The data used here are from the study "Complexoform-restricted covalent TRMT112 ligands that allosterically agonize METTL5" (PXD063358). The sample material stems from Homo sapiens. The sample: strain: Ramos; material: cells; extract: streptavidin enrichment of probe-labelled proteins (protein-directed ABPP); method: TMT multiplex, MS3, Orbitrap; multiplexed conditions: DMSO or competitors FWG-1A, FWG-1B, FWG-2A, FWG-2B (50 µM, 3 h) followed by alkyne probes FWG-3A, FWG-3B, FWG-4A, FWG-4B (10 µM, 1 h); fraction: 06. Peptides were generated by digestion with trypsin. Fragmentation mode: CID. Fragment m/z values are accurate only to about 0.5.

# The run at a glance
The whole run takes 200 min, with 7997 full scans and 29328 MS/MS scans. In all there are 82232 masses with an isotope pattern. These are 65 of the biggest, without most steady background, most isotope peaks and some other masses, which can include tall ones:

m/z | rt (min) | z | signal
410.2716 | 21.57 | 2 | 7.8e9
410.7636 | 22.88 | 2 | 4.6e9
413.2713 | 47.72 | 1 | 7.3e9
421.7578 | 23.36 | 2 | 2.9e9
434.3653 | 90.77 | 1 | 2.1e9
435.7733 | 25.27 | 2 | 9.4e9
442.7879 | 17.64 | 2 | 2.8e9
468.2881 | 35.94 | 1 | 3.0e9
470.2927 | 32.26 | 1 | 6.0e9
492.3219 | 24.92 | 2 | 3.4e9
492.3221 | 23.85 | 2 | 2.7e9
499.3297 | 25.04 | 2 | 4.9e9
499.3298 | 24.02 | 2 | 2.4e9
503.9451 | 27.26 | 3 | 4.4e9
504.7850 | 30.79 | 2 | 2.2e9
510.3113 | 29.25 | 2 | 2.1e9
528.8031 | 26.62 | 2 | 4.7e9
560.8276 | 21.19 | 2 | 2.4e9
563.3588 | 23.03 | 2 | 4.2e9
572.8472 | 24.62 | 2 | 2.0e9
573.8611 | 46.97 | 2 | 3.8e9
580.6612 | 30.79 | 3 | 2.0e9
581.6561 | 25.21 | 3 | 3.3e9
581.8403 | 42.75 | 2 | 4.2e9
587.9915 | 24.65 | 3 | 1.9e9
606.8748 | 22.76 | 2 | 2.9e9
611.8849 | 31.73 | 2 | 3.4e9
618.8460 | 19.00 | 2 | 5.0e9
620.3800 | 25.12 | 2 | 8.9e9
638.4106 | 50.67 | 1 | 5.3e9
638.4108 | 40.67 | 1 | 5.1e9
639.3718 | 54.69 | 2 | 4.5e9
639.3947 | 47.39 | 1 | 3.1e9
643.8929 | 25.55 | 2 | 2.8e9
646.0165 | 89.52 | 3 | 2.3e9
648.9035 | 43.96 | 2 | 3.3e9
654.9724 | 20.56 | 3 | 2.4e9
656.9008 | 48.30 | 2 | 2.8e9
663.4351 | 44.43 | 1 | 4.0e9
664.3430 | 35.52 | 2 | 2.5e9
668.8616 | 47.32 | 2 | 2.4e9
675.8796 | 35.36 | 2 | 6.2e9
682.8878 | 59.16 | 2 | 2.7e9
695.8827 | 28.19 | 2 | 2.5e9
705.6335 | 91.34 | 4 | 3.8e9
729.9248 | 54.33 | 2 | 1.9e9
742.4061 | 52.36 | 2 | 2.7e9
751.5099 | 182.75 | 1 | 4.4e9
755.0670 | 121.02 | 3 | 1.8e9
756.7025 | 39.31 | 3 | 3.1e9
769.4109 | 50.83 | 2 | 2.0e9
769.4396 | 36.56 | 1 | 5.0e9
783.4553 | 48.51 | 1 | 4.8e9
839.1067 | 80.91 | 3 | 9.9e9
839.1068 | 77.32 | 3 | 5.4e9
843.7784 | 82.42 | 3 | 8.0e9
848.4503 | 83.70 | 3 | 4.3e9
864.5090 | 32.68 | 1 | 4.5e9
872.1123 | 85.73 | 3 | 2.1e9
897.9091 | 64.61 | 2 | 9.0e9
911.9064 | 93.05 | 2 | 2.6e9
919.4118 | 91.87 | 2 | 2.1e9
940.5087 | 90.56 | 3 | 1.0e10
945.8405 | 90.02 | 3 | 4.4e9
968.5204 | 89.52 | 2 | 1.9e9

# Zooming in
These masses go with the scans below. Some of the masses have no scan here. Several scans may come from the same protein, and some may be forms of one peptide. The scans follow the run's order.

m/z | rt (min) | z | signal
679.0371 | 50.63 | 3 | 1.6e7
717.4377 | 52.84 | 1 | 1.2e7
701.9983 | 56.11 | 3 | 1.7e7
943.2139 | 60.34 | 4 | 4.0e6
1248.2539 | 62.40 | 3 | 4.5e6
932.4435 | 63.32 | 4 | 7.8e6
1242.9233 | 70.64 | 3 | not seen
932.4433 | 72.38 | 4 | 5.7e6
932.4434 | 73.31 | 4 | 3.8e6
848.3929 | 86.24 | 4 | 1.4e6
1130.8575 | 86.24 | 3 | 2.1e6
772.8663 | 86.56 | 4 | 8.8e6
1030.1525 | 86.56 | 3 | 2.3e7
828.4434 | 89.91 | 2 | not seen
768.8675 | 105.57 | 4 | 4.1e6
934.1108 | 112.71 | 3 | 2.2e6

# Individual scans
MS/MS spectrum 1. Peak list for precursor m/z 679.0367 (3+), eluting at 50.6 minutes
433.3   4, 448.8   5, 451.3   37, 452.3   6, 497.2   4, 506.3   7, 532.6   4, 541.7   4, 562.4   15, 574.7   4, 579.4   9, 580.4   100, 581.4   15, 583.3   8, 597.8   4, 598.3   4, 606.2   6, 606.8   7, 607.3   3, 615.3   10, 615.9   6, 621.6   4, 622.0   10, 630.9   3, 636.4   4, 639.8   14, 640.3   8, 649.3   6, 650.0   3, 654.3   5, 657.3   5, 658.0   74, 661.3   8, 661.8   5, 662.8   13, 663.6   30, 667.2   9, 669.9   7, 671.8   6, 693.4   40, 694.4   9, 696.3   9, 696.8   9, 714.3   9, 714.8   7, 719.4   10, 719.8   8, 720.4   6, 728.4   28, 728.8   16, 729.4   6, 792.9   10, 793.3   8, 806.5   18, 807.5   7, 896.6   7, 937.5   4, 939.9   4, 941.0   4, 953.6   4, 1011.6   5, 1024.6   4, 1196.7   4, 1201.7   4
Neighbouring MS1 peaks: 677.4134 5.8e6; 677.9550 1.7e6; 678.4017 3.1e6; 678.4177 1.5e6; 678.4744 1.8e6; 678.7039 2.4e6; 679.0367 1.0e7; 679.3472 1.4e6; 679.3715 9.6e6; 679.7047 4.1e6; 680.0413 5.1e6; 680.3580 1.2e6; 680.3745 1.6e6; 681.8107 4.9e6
Assigned peaks: 448.8 = b5++ | 451.3 = y1 | 452.3 = y1 iso1 | 506.3 = b6++ | 580.4 = y2 | 581.4 = y2 iso1 | 615.3 = b8++ | 662.8 = b9-H2O++ | 671.8 = b9++ | 693.4 = y3 | 694.4 = y3 iso1 | 719.4 = b10-H2O++ | 728.4 = b10++ | 792.9 = b11++ or y11-H2O++ | 806.5 = y4 | 807.5 = y4 iso1 | 896.6 = b5 | 953.6 = y5 | 1011.6 = b6 | 1024.6 = y6
Ranking: {"[+304.2071]-KSFNDDAM[+15.9949]LIEK[+304.2071]": "toss-up, 60%", "K[+304.2071]SFNDDAM[+15.9949]LIEK[+304.2071]": "long shot, 30%"}
Too few site-determining ions to place the modification firmly.
From: Methylcrotonoyl-CoA carboxylase subunit alpha, mitochondrial (MCCC1, Q96RQ3)

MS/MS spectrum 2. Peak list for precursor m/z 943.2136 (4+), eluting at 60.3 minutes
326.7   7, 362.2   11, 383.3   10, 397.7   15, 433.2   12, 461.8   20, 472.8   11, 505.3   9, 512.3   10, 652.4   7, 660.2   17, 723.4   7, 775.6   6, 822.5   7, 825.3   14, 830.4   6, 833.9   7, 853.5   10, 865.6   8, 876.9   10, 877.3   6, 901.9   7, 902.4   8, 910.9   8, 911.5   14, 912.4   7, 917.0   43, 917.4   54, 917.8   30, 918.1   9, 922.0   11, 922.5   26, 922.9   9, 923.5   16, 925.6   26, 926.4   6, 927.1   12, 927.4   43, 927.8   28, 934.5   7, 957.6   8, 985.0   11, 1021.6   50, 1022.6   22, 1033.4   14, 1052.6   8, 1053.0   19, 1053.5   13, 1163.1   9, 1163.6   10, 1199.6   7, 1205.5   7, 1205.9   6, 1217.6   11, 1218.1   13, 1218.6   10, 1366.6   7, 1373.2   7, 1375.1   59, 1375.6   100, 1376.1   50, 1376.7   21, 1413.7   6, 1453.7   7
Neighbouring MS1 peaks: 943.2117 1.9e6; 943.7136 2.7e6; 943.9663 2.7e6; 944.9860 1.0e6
Assigned peaks: 383.3 = y3 | 472.8 = y5++ | 505.3 = b2 | 512.3 = y4 | 652.4 = b3 | 723.4 = b4 | 865.6 = b6 | 902.4 = b15++ | 917.4 = y21+++ | 922.5 = b7 | 1021.6 = b8 | 1022.6 = b8 iso1 | 1052.6 = b18++ | 1053.5 = y15++ | 1163.1 = y17++ | 1217.6 = b10 or b21++ | 1375.6 = y21++ | 1413.7 = b24++
Ranking: {"[+304.2071]-SIM[+15.9949]AAAGVPVVEGYHGEDQSDQC[+47.9847]LK[+304.2071]EHAR": "likely, 80%"}
From: Methylcrotonoyl-CoA carboxylase subunit alpha, mitochondrial (MCCC1, Q96RQ3), if the peptide is right

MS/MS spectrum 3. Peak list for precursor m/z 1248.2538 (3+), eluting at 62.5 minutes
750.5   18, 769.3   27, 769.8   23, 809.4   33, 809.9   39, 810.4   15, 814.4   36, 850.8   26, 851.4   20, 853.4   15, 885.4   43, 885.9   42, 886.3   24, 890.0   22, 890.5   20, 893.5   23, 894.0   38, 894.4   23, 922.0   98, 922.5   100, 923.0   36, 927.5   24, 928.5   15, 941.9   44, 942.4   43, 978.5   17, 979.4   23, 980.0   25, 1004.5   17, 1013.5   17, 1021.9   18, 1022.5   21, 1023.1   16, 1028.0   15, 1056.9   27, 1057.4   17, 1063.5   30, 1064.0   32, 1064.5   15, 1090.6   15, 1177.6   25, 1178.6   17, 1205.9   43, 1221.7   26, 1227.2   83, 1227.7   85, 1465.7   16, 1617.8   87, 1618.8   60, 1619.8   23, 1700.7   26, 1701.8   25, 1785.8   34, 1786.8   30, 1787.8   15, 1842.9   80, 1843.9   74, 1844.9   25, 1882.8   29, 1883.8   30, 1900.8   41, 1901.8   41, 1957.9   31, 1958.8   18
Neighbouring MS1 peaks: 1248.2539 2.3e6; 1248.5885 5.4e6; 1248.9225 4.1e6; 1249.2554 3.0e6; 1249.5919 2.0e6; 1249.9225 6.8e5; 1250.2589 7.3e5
Assigned peaks: 769.3 = b11++ | 809.4 = y11++ | 814.4 = y4 | 850.8 = b12++ | 893.5 = y13++ | 894.4 = b13++ | 922.0 = y14++ | 927.5 = y5 | 928.5 = y5 iso1 | 941.9 = b14-H2O++ | 978.5 = y15++ | 979.4 = b15++ | 1022.5 = y16++ | 1028.0 = b16++ | 1064.0 = b17++ | 1090.6 = y6 | 1177.6 = y7 | 1178.6 = y7 iso1 | 1465.7 = b24++ | 1617.8 = y11 | 1618.8 = y11 iso1 | 1700.7 = b12 | 1701.8 = b12 iso1 | 1785.8 = y13 | 1786.8 = y13 iso1 | 1842.9 = y14 | 1843.9 = y14 iso1 | 1900.8 = b14 | 1901.8 = b14 iso1 | 1957.9 = b15 | 1958.8 = b15 iso1
Ranking: {"[+304.2071]-NSMHVDM[+31.9898]ADEAYSIGPAPSQQSYLSM[+15.9949]EK[+304.2071]": "long shot, 20%", "[+304.2071]-NSM[+31.9898]HVDMADEAYSIGPAPSQQSYLSM[+15.9949]EK[+304.2071]": "long shot, 15%"}
Too few site-determining ions to place the modification firmly.
From: Methylcrotonoyl-CoA carboxylase subunit alpha, mitochondrial (MCCC1, Q96RQ3), if the peptide is right

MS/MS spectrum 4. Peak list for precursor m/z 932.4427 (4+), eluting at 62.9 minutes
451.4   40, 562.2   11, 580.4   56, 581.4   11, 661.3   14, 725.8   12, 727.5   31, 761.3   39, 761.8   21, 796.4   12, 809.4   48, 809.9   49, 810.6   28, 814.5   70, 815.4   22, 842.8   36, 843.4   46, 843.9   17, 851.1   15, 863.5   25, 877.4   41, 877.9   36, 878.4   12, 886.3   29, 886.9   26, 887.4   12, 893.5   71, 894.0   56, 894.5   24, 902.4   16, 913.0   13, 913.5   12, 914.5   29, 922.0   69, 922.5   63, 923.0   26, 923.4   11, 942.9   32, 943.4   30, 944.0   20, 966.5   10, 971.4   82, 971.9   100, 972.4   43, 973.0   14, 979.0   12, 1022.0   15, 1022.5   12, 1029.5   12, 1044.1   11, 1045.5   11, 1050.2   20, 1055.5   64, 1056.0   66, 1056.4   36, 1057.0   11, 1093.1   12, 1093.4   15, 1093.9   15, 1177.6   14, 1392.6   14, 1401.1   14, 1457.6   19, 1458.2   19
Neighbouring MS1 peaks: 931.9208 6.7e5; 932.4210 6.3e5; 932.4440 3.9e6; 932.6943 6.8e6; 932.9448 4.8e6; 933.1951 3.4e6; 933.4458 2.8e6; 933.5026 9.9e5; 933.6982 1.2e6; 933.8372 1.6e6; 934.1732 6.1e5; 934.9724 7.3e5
Assigned peaks: 451.4 = y1 | 580.4 = y2 | 581.4 = y2 iso1 | 661.3 = b9++ | 725.8 = b10++ | 727.5 = y3 | 761.3 = b11++ or y10++ | 796.4 = y4-H2O | 809.4 = y11++ | 814.5 = y4 | 815.4 = y4 iso1 | 843.4 = b12++ | 886.3 = b13++ | 893.5 = y13++ | 922.0 = y14++ | 942.9 = b14++ | 971.9 = b15++ | 979.0 = y15++ | 1022.0 = y16++ | 1056.0 = b17++ | 1177.6 = y7 | 1401.1 = b23++ | 1457.6 = b24++
Ranking: {"[+304.2071]-NSMHVDM[+15.9949]ADEAYSIGPAPSQQSYLSM[+15.9949]EK[+304.2071]": "toss-up, 55%", "[+304.2071]-NSM[+15.9949]HVDMADEAYSIGPAPSQQSYLSM[+15.9949]EK[+304.2071]": "toss-up, 40%"}
Too few site-determining ions to place the modification firmly.
From: Methylcrotonoyl-CoA carboxylase subunit alpha, mitochondrial (MCCC1, Q96RQ3)

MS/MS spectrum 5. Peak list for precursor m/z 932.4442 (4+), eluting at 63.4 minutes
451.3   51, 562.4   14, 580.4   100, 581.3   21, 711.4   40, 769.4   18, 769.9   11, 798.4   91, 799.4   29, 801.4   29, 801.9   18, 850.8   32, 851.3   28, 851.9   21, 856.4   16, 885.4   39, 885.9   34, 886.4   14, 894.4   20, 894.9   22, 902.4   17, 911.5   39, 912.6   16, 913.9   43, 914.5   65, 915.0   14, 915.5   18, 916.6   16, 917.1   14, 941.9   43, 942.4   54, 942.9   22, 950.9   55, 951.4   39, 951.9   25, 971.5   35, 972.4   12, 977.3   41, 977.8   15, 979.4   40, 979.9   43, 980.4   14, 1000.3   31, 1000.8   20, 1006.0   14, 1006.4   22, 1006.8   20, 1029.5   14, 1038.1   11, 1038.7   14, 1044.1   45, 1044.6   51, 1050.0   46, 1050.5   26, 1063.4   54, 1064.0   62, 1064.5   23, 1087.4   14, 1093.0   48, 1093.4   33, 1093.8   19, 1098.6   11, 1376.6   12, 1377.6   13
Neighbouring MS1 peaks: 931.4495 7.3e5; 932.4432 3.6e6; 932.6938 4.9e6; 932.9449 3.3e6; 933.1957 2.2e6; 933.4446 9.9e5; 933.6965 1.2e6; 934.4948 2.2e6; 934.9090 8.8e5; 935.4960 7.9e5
Assigned peaks: 451.3 = y1 | 562.4 = y2-H2O | 580.4 = y2 | 581.3 = y2 iso1 | 711.4 = y3 | 769.4 = b11++ | 798.4 = y4 | 799.4 = y4 iso1 | 850.8 = b12++ | 894.4 = b13++ | 911.5 = y5 | 912.6 = y5 iso1 | 913.9 = y14++ | 950.9 = b14++ | 979.9 = b15++ | 1064.0 = b17++
Ranking: {"[+304.2071]-NSM[+15.9949]HVDM[+15.9949]ADEAYSIGPAPSQQSYLSMEK[+304.2071]": "very likely, 90%"}
From: Methylcrotonoyl-CoA carboxylase subunit alpha, mitochondrial (MCCC1, Q96RQ3)

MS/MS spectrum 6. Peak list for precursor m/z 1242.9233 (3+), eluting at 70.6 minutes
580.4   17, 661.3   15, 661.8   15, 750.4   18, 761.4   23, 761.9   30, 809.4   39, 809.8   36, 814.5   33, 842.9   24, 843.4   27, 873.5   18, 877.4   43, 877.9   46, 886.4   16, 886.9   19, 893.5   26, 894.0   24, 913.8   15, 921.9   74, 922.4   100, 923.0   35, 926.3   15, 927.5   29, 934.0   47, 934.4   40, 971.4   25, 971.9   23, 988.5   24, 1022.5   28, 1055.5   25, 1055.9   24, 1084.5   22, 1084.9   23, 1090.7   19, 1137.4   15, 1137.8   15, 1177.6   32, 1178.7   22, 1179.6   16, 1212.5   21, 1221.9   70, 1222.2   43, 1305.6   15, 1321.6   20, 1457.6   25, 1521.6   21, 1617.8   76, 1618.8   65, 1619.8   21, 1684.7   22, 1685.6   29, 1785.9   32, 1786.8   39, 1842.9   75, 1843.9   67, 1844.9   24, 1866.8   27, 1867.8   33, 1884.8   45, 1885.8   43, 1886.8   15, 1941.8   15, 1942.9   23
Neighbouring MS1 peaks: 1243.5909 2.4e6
Assigned peaks: 580.4 = y2 | 661.8 = b9++ | 809.4 = y11++ | 814.5 = y4 | 843.4 = b12++ | 873.5 = b5 | 886.4 = b13++ | 893.5 = y13++ | 922.4 = y14++ | 927.5 = y5 | 934.0 = b14-H2O++ | 971.9 = b15++ | 988.5 = b6 | 1022.5 = y16++ | 1055.5 = b17++ | 1090.7 = y6 | 1177.6 = y7 | 1178.7 = y7 iso1 | 1305.6 = y8 | 1321.6 = b9 | 1457.6 = b24++ | 1521.6 = b11 | 1617.8 = y11 | 1618.8 = y11 iso1 | 1684.7 = b12 | 1785.9 = y13 | 1786.8 = y13 iso1 | 1842.9 = y14 | 1843.9 = y14 iso1 | 1866.8 = b14-H2O | 1867.8 = b14-H2O iso1 | 1884.8 = b14 | 1885.8 = b14 iso1 | 1941.8 = b15 | 1942.9 = b15 iso1
Ranking: {"[+304.2071]-NSMHVDM[+15.9949]ADEAYSIGPAPSQQSYLSM[+15.9949]EK[+304.2071]": "very likely, 85%", "[+304.2071]-NSM[+15.9949]HVDMADEAYSIGPAPSQQSYLSM[+15.9949]EK[+304.2071]": "long shot, 15%"}
Too few site-determining ions to place the modification firmly.
From: Methylcrotonoyl-CoA carboxylase subunit alpha, mitochondrial (MCCC1, Q96RQ3)

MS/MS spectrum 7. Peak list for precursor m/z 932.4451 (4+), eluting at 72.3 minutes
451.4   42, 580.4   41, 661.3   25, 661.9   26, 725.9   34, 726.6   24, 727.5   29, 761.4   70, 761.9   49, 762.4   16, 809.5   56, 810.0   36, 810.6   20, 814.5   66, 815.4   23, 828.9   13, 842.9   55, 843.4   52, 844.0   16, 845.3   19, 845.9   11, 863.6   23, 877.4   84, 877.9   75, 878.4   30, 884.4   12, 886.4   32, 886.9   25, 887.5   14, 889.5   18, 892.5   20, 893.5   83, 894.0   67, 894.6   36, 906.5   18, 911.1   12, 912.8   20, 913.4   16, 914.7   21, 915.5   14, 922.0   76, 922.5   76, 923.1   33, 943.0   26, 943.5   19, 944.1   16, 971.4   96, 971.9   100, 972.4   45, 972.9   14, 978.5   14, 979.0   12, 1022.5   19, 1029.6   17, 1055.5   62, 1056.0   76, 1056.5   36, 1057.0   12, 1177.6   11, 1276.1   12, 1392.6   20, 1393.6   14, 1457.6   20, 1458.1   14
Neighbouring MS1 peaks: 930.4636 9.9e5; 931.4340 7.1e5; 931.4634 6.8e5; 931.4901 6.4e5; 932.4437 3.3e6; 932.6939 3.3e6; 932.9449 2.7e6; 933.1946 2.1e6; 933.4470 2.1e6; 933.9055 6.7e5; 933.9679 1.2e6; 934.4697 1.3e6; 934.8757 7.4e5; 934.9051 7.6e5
The same neutral mass as scan 6, at another charge, but 2 min later. A modification may sit on another residue here, which would move the fragments between the two sites. Shared peaks include that scan's b24++, y2, y4, y7, y11++, y13++, y14++ and y16++.
Assigned peaks: 451.4 = y1 | 580.4 = y2 | 661.3 = b9++ | 725.9 = b10++ | 727.5 = y3 | 761.4 = b11++ or y10++ | 809.5 = y11++ | 814.5 = y4 | 815.4 = y4 iso1 | 842.9 = b12++ | 886.4 = b13++ | 889.5 = b5 | 893.5 = y13++ | 922.0 = y14++ | 943.0 = b14++ | 971.4 = b15++ | 978.5 = y15++ | 1022.5 = y16++ | 1055.5 = b17++ | 1177.6 = y7 | 1457.6 = b24++
Ranking: {"[+304.2071]-NSM[+15.9949]HVDMADEAYSIGPAPSQQSYLSM[+15.9949]EK[+304.2071]": "toss-up, 50%", "[+304.2071]-NSMHVDM[+15.9949]ADEAYSIGPAPSQQSYLSM[+15.9949]EK[+304.2071]": "toss-up, 45%"}
Too few site-determining ions to place the modification firmly.
From: Methylcrotonoyl-CoA carboxylase subunit alpha, mitochondrial (MCCC1, Q96RQ3)

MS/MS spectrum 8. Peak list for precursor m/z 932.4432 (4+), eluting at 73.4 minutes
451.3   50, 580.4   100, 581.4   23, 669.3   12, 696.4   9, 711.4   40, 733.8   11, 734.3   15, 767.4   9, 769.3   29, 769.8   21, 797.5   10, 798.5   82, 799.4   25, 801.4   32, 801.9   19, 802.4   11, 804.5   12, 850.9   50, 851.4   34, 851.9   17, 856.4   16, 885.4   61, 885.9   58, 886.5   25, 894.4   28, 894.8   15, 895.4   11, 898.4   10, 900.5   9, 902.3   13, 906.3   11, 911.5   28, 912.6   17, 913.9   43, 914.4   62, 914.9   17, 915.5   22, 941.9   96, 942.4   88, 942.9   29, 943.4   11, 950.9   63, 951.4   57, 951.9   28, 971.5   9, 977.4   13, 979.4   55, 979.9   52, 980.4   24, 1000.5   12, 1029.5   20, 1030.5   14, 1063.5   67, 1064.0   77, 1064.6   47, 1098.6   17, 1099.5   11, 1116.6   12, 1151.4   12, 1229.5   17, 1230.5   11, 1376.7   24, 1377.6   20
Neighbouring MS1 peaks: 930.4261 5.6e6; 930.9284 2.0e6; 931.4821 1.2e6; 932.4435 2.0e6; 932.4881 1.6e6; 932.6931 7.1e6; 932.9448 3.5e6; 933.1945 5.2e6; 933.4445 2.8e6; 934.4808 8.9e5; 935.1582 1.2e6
The same precursor as scan 5, but 10 min later. Recurring here: that scan's b14++, b15++, b17++, y1, y2, y3, y4 and y5.
Assigned peaks: 451.3 = y1 | 580.4 = y2 | 581.4 = y2 iso1 | 669.3 = b9++ | 711.4 = y3 | 733.8 = b10++ | 769.3 = b11++ | 798.5 = y4 | 799.4 = y4 iso1 | 801.4 = y11++ | 850.9 = b12++ | 894.4 = b13++ | 911.5 = y5 | 912.6 = y5 iso1 | 914.4 = y14++ | 941.9 = b14-H2O++ | 950.9 = b14++ | 979.4 = b15++ | 1064.0 = b17++ | 1151.4 = b7
Ranking: {"[+304.2071]-NSM[+15.9949]HVDM[+15.9949]ADEAYSIGPAPSQQSYLSMEK[+304.2071]": "near certain, 98%"}
From: Methylcrotonoyl-CoA carboxylase subunit alpha, mitochondrial (MCCC1, Q96RQ3)

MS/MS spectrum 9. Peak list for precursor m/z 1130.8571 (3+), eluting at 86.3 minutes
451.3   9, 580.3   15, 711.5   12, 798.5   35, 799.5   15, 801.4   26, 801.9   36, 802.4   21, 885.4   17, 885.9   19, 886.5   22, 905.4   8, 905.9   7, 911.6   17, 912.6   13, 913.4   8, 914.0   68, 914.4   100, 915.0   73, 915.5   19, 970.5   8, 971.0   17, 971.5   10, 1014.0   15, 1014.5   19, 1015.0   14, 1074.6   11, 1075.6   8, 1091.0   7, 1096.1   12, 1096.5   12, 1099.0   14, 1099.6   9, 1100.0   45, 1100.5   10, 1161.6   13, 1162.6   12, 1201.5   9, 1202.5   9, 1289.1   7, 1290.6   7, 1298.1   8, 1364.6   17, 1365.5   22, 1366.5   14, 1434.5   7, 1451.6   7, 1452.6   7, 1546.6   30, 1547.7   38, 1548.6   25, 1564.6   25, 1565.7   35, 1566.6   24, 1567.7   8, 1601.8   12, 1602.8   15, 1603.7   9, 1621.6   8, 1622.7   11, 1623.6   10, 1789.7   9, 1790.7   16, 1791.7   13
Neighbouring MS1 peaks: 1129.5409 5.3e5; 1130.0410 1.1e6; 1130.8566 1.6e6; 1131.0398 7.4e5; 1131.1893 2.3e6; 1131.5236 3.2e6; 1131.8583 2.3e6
Against scan 8, the neutral mass is about 336.19 Da lighter. Shared peaks include scan 8's y1, y2, y3, y4, y5 and y14++.
Assigned peaks: 451.3 = y1 | 580.3 = y2 | 711.5 = y3 | 798.5 = y4 | 799.5 = y4 iso1 | 801.9 = y11++ | 885.4 = y13++ | 886.5 = b8 or b17-H2O++ | 911.6 = y5 | 914.4 = y14++ | 970.5 = y15++ | 1014.0 = y16++ | 1074.6 = y6 | 1075.6 = y6 iso1 | 1161.6 = y7 | 1162.6 = y7 iso1 | 1201.5 = b11 | 1364.6 = b12 | 1434.5 = b13-NH3 | 1451.6 = b13 | 1452.6 = b13 iso1 | 1546.6 = b14-H2O | 1564.6 = b14 | 1601.8 = y11 | 1602.8 = y11 iso1 | 1621.6 = b15 | 1789.7 = b17
Ranking: {"NSMHVDMADEAYSIGPAPSQQSYLSMEK[+304.2071]": "near certain, 99%"}
From: Methylcrotonoyl-CoA carboxylase subunit alpha, mitochondrial (MCCC1, Q96RQ3)

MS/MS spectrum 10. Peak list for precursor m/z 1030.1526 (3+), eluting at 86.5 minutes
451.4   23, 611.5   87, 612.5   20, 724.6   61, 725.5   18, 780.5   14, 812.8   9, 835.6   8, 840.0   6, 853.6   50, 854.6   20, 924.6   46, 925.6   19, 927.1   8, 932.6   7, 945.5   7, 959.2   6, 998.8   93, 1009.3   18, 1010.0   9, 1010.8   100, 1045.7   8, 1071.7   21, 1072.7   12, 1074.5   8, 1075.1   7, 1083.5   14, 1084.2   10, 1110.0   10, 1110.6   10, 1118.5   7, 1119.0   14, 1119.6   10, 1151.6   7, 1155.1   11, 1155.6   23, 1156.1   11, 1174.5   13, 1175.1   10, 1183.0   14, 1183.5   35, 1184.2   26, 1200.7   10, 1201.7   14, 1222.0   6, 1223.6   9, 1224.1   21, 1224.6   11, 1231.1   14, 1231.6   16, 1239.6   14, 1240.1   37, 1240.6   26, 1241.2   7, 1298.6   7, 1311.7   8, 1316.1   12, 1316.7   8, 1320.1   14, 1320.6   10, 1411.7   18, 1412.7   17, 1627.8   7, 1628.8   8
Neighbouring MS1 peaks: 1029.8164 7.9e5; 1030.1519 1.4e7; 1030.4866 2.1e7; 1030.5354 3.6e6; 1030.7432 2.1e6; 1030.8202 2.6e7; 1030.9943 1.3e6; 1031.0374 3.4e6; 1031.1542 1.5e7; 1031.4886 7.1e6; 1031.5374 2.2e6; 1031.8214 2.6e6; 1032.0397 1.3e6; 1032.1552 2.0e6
Assigned peaks: 451.4 = y1 | 611.5 = y2 | 612.5 = y2 iso1 | 724.6 = y3 | 725.5 = y3 iso1 | 780.5 = b8 | 835.6 = y4-H2O | 853.6 = y4 | 854.6 = y4 iso1 | 924.6 = y5 | 925.6 = y5 iso1 | 1071.7 = y6 | 1072.7 = y6 iso1 | 1118.5 = b21++ | 1151.6 = b12 | 1155.1 = y17++ | 1200.7 = y7 | 1223.6 = y18++ | 1239.6 = b23++ | 1298.6 = b13 | 1316.1 = y20++ | 1411.7 = b14 | 1412.7 = b14 iso1 | 1627.8 = b16 | 1628.8 = b16 iso1
Ranking: {"TSAAQAIHPGC[+57.0215]GFLSENM[+15.9949]EFAELC[+57.0215]K[+304.2071]": "near certain, 99%"}
From: Methylcrotonoyl-CoA carboxylase subunit alpha, mitochondrial (MCCC1, Q96RQ3)

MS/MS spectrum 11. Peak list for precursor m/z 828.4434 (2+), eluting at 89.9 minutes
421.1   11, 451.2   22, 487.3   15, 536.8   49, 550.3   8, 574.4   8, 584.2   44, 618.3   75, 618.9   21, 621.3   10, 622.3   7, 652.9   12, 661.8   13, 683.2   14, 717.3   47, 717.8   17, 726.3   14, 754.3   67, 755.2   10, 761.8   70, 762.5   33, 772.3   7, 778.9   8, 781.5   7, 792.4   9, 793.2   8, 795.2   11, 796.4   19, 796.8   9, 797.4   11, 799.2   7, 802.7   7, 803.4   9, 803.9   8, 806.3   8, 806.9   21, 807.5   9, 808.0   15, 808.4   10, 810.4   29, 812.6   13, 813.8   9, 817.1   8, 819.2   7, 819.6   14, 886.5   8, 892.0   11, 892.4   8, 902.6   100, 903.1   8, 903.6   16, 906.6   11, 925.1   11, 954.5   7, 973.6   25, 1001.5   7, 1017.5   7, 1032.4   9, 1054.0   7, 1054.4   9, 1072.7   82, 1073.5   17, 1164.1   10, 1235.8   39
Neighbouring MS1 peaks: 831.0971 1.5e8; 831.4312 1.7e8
Assigned peaks: 421.1 = y4 | 574.4 = b3 | 584.2 = y5 | 683.2 = y6 | 754.3 = y7 | 755.2 = y7 iso1 | 803.4 = b5 | 819.6 = parent-H2O++ | 902.6 = b6 | 954.5 = y9 | 973.6 = b7 | 1072.7 = b8 | 1073.5 = b8 iso1 | 1235.8 = b9
Ranking: {"[+304.2071]-LGVQTVAVYSEAD": "near certain, 99%"}
From: Methylcrotonoyl-CoA carboxylase subunit alpha, mitochondrial (MCCC1, Q96RQ3)

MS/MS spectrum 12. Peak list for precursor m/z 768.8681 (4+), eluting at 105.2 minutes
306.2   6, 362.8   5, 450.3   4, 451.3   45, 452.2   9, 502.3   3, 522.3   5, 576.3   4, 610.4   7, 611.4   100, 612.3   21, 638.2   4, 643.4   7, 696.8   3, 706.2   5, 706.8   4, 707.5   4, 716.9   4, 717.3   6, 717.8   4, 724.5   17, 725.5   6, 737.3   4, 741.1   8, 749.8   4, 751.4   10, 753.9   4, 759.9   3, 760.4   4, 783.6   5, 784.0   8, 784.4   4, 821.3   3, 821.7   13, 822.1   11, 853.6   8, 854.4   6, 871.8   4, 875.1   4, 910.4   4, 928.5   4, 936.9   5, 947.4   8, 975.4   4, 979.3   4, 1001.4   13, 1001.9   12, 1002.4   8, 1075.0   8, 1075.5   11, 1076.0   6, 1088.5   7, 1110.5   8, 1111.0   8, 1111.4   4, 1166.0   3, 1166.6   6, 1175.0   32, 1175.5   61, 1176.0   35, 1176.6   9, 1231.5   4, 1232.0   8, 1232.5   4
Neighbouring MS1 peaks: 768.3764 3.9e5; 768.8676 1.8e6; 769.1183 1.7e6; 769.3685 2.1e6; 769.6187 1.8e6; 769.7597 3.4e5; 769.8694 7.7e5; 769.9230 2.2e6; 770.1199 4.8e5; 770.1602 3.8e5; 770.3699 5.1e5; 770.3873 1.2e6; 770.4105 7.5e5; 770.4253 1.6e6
Compared with scan 10, this peptide measures about 15.99 Da lighter. The peaks in common include scan 10's y1, y2, y3 and y4. Moved by the same mass, divided by the ion's charge: that scan's b21++ to 1111.0, b23++ to 1232.0.
Assigned peaks: 451.3 = y1 | 452.2 = y1 iso1 | 576.3 = b12++ | 611.4 = y2 | 612.3 = y2 iso1 | 643.4 = b7 | 707.5 = y3-NH3 | 724.5 = y3 | 725.5 = y3 iso1 | 741.1 = b15-H2O++ | 853.6 = y4 | 1001.4 = b19++ | 1075.0 = b20++ | 1111.0 = b21++ | 1175.5 = b22++ | 1232.0 = b23++
Ranking: {"TSAAQAIHPGC[+57.0215]GFLSENMEFAELC[+57.0215]K[+304.2071]": "near certain, 99%"}
From: Methylcrotonoyl-CoA carboxylase subunit alpha, mitochondrial (MCCC1, Q96RQ3)

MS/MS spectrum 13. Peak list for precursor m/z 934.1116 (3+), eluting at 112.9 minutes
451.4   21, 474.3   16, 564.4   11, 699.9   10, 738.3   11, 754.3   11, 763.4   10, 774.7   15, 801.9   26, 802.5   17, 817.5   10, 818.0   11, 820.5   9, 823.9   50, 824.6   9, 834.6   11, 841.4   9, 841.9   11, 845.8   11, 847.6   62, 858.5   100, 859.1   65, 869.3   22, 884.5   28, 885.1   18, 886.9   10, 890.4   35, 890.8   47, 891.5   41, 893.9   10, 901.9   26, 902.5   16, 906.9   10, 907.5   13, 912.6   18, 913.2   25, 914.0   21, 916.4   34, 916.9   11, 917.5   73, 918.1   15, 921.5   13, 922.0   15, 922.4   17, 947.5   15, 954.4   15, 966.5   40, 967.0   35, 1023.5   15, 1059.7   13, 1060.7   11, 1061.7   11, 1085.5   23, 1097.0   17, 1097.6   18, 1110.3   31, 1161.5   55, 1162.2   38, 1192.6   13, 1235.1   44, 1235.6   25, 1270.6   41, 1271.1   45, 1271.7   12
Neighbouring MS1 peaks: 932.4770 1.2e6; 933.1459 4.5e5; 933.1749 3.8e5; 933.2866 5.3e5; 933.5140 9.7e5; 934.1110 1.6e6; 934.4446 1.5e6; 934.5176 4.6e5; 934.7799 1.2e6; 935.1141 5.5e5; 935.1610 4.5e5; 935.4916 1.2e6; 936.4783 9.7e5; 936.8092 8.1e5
Assigned peaks: 564.4 = b3 | 699.9 = b11++ | 763.4 = b5 | 801.9 = b13++ | 834.6 = b6 | 858.5 = b14++ | 869.3 = y7 | 901.9 = b15++ | 947.5 = b7 | 966.5 = b16++ | 1023.5 = b17++ | 1085.5 = y9 | 1097.0 = b18++ | 1161.5 = b19++ | 1235.1 = b20++ | 1270.6 = b21++
Ranking: {"[+304.2071]-TSAAQAIHPGC[+57.0215]GFLSENM[+15.9949]EFAEL": "near certain, 99%"}
From: Methylcrotonoyl-CoA carboxylase subunit alpha, mitochondrial (MCCC1, Q96RQ3)

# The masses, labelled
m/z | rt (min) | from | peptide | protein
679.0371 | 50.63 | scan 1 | [+304.2071]-KSFNDDAM[+15.9949]LIEK[+304.2071] (site uncertain) | MCCC1
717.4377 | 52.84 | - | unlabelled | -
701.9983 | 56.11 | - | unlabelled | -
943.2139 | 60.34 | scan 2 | [+304.2071]-SIM[+15.9949]AAAGVPVVEGYHGEDQSDQC[+47.9847]LK[+304.2071]EHAR (uncertain) | MCCC1, if the peptide is right
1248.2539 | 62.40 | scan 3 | [+304.2071]-NSMHVDM[+31.9898]ADEAYSIGPAPSQQSYLSM[+15.9949]EK[+304.2071] (only a guess) | MCCC1, if the peptide is right
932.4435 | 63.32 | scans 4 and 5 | [+304.2071]-NSM[+15.9949]HVDM[+15.9949]ADEAYSIGPAPSQQSYLSMEK[+304.2071] | MCCC1
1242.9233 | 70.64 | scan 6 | [+304.2071]-NSMHVDM[+15.9949]ADEAYSIGPAPSQQSYLSM[+15.9949]EK[+304.2071] (site uncertain) | MCCC1
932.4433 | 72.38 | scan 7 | [+304.2071]-NSM[+15.9949]HVDMADEAYSIGPAPSQQSYLSM[+15.9949]EK[+304.2071] (site uncertain) | MCCC1
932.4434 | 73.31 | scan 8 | [+304.2071]-NSM[+15.9949]HVDM[+15.9949]ADEAYSIGPAPSQQSYLSMEK[+304.2071] | MCCC1
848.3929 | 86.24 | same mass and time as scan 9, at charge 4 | NSMHVDMADEAYSIGPAPSQQSYLSMEK[+304.2071] | MCCC1
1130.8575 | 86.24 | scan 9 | NSMHVDMADEAYSIGPAPSQQSYLSMEK[+304.2071] | MCCC1
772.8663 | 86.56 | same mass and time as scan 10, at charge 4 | TSAAQAIHPGC[+57.0215]GFLSENM[+15.9949]EFAELC[+57.0215]K[+304.2071] | MCCC1
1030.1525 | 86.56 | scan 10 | TSAAQAIHPGC[+57.0215]GFLSENM[+15.9949]EFAELC[+57.0215]K[+304.2071] | MCCC1
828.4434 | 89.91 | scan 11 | [+304.2071]-LGVQTVAVYSEAD | MCCC1
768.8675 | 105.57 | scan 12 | TSAAQAIHPGC[+57.0215]GFLSENMEFAELC[+57.0215]K[+304.2071] | MCCC1
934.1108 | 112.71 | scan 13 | [+304.2071]-TSAAQAIHPGC[+57.0215]GFLSENM[+15.9949]EFAEL | MCCC1

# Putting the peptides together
- Scans 1, 4, 5, 6, 7, 8, 9, 10, 11, 12 and 13: 5 peptides of Methylcrotonoyl-CoA carboxylase subunit alpha, mitochondrial (MCCC1, Q96RQ3). These scans cover residues 71-83, 85-112, 119-143 and 237-248 of its 725 residues. Scans 2 and 3 may belong here too.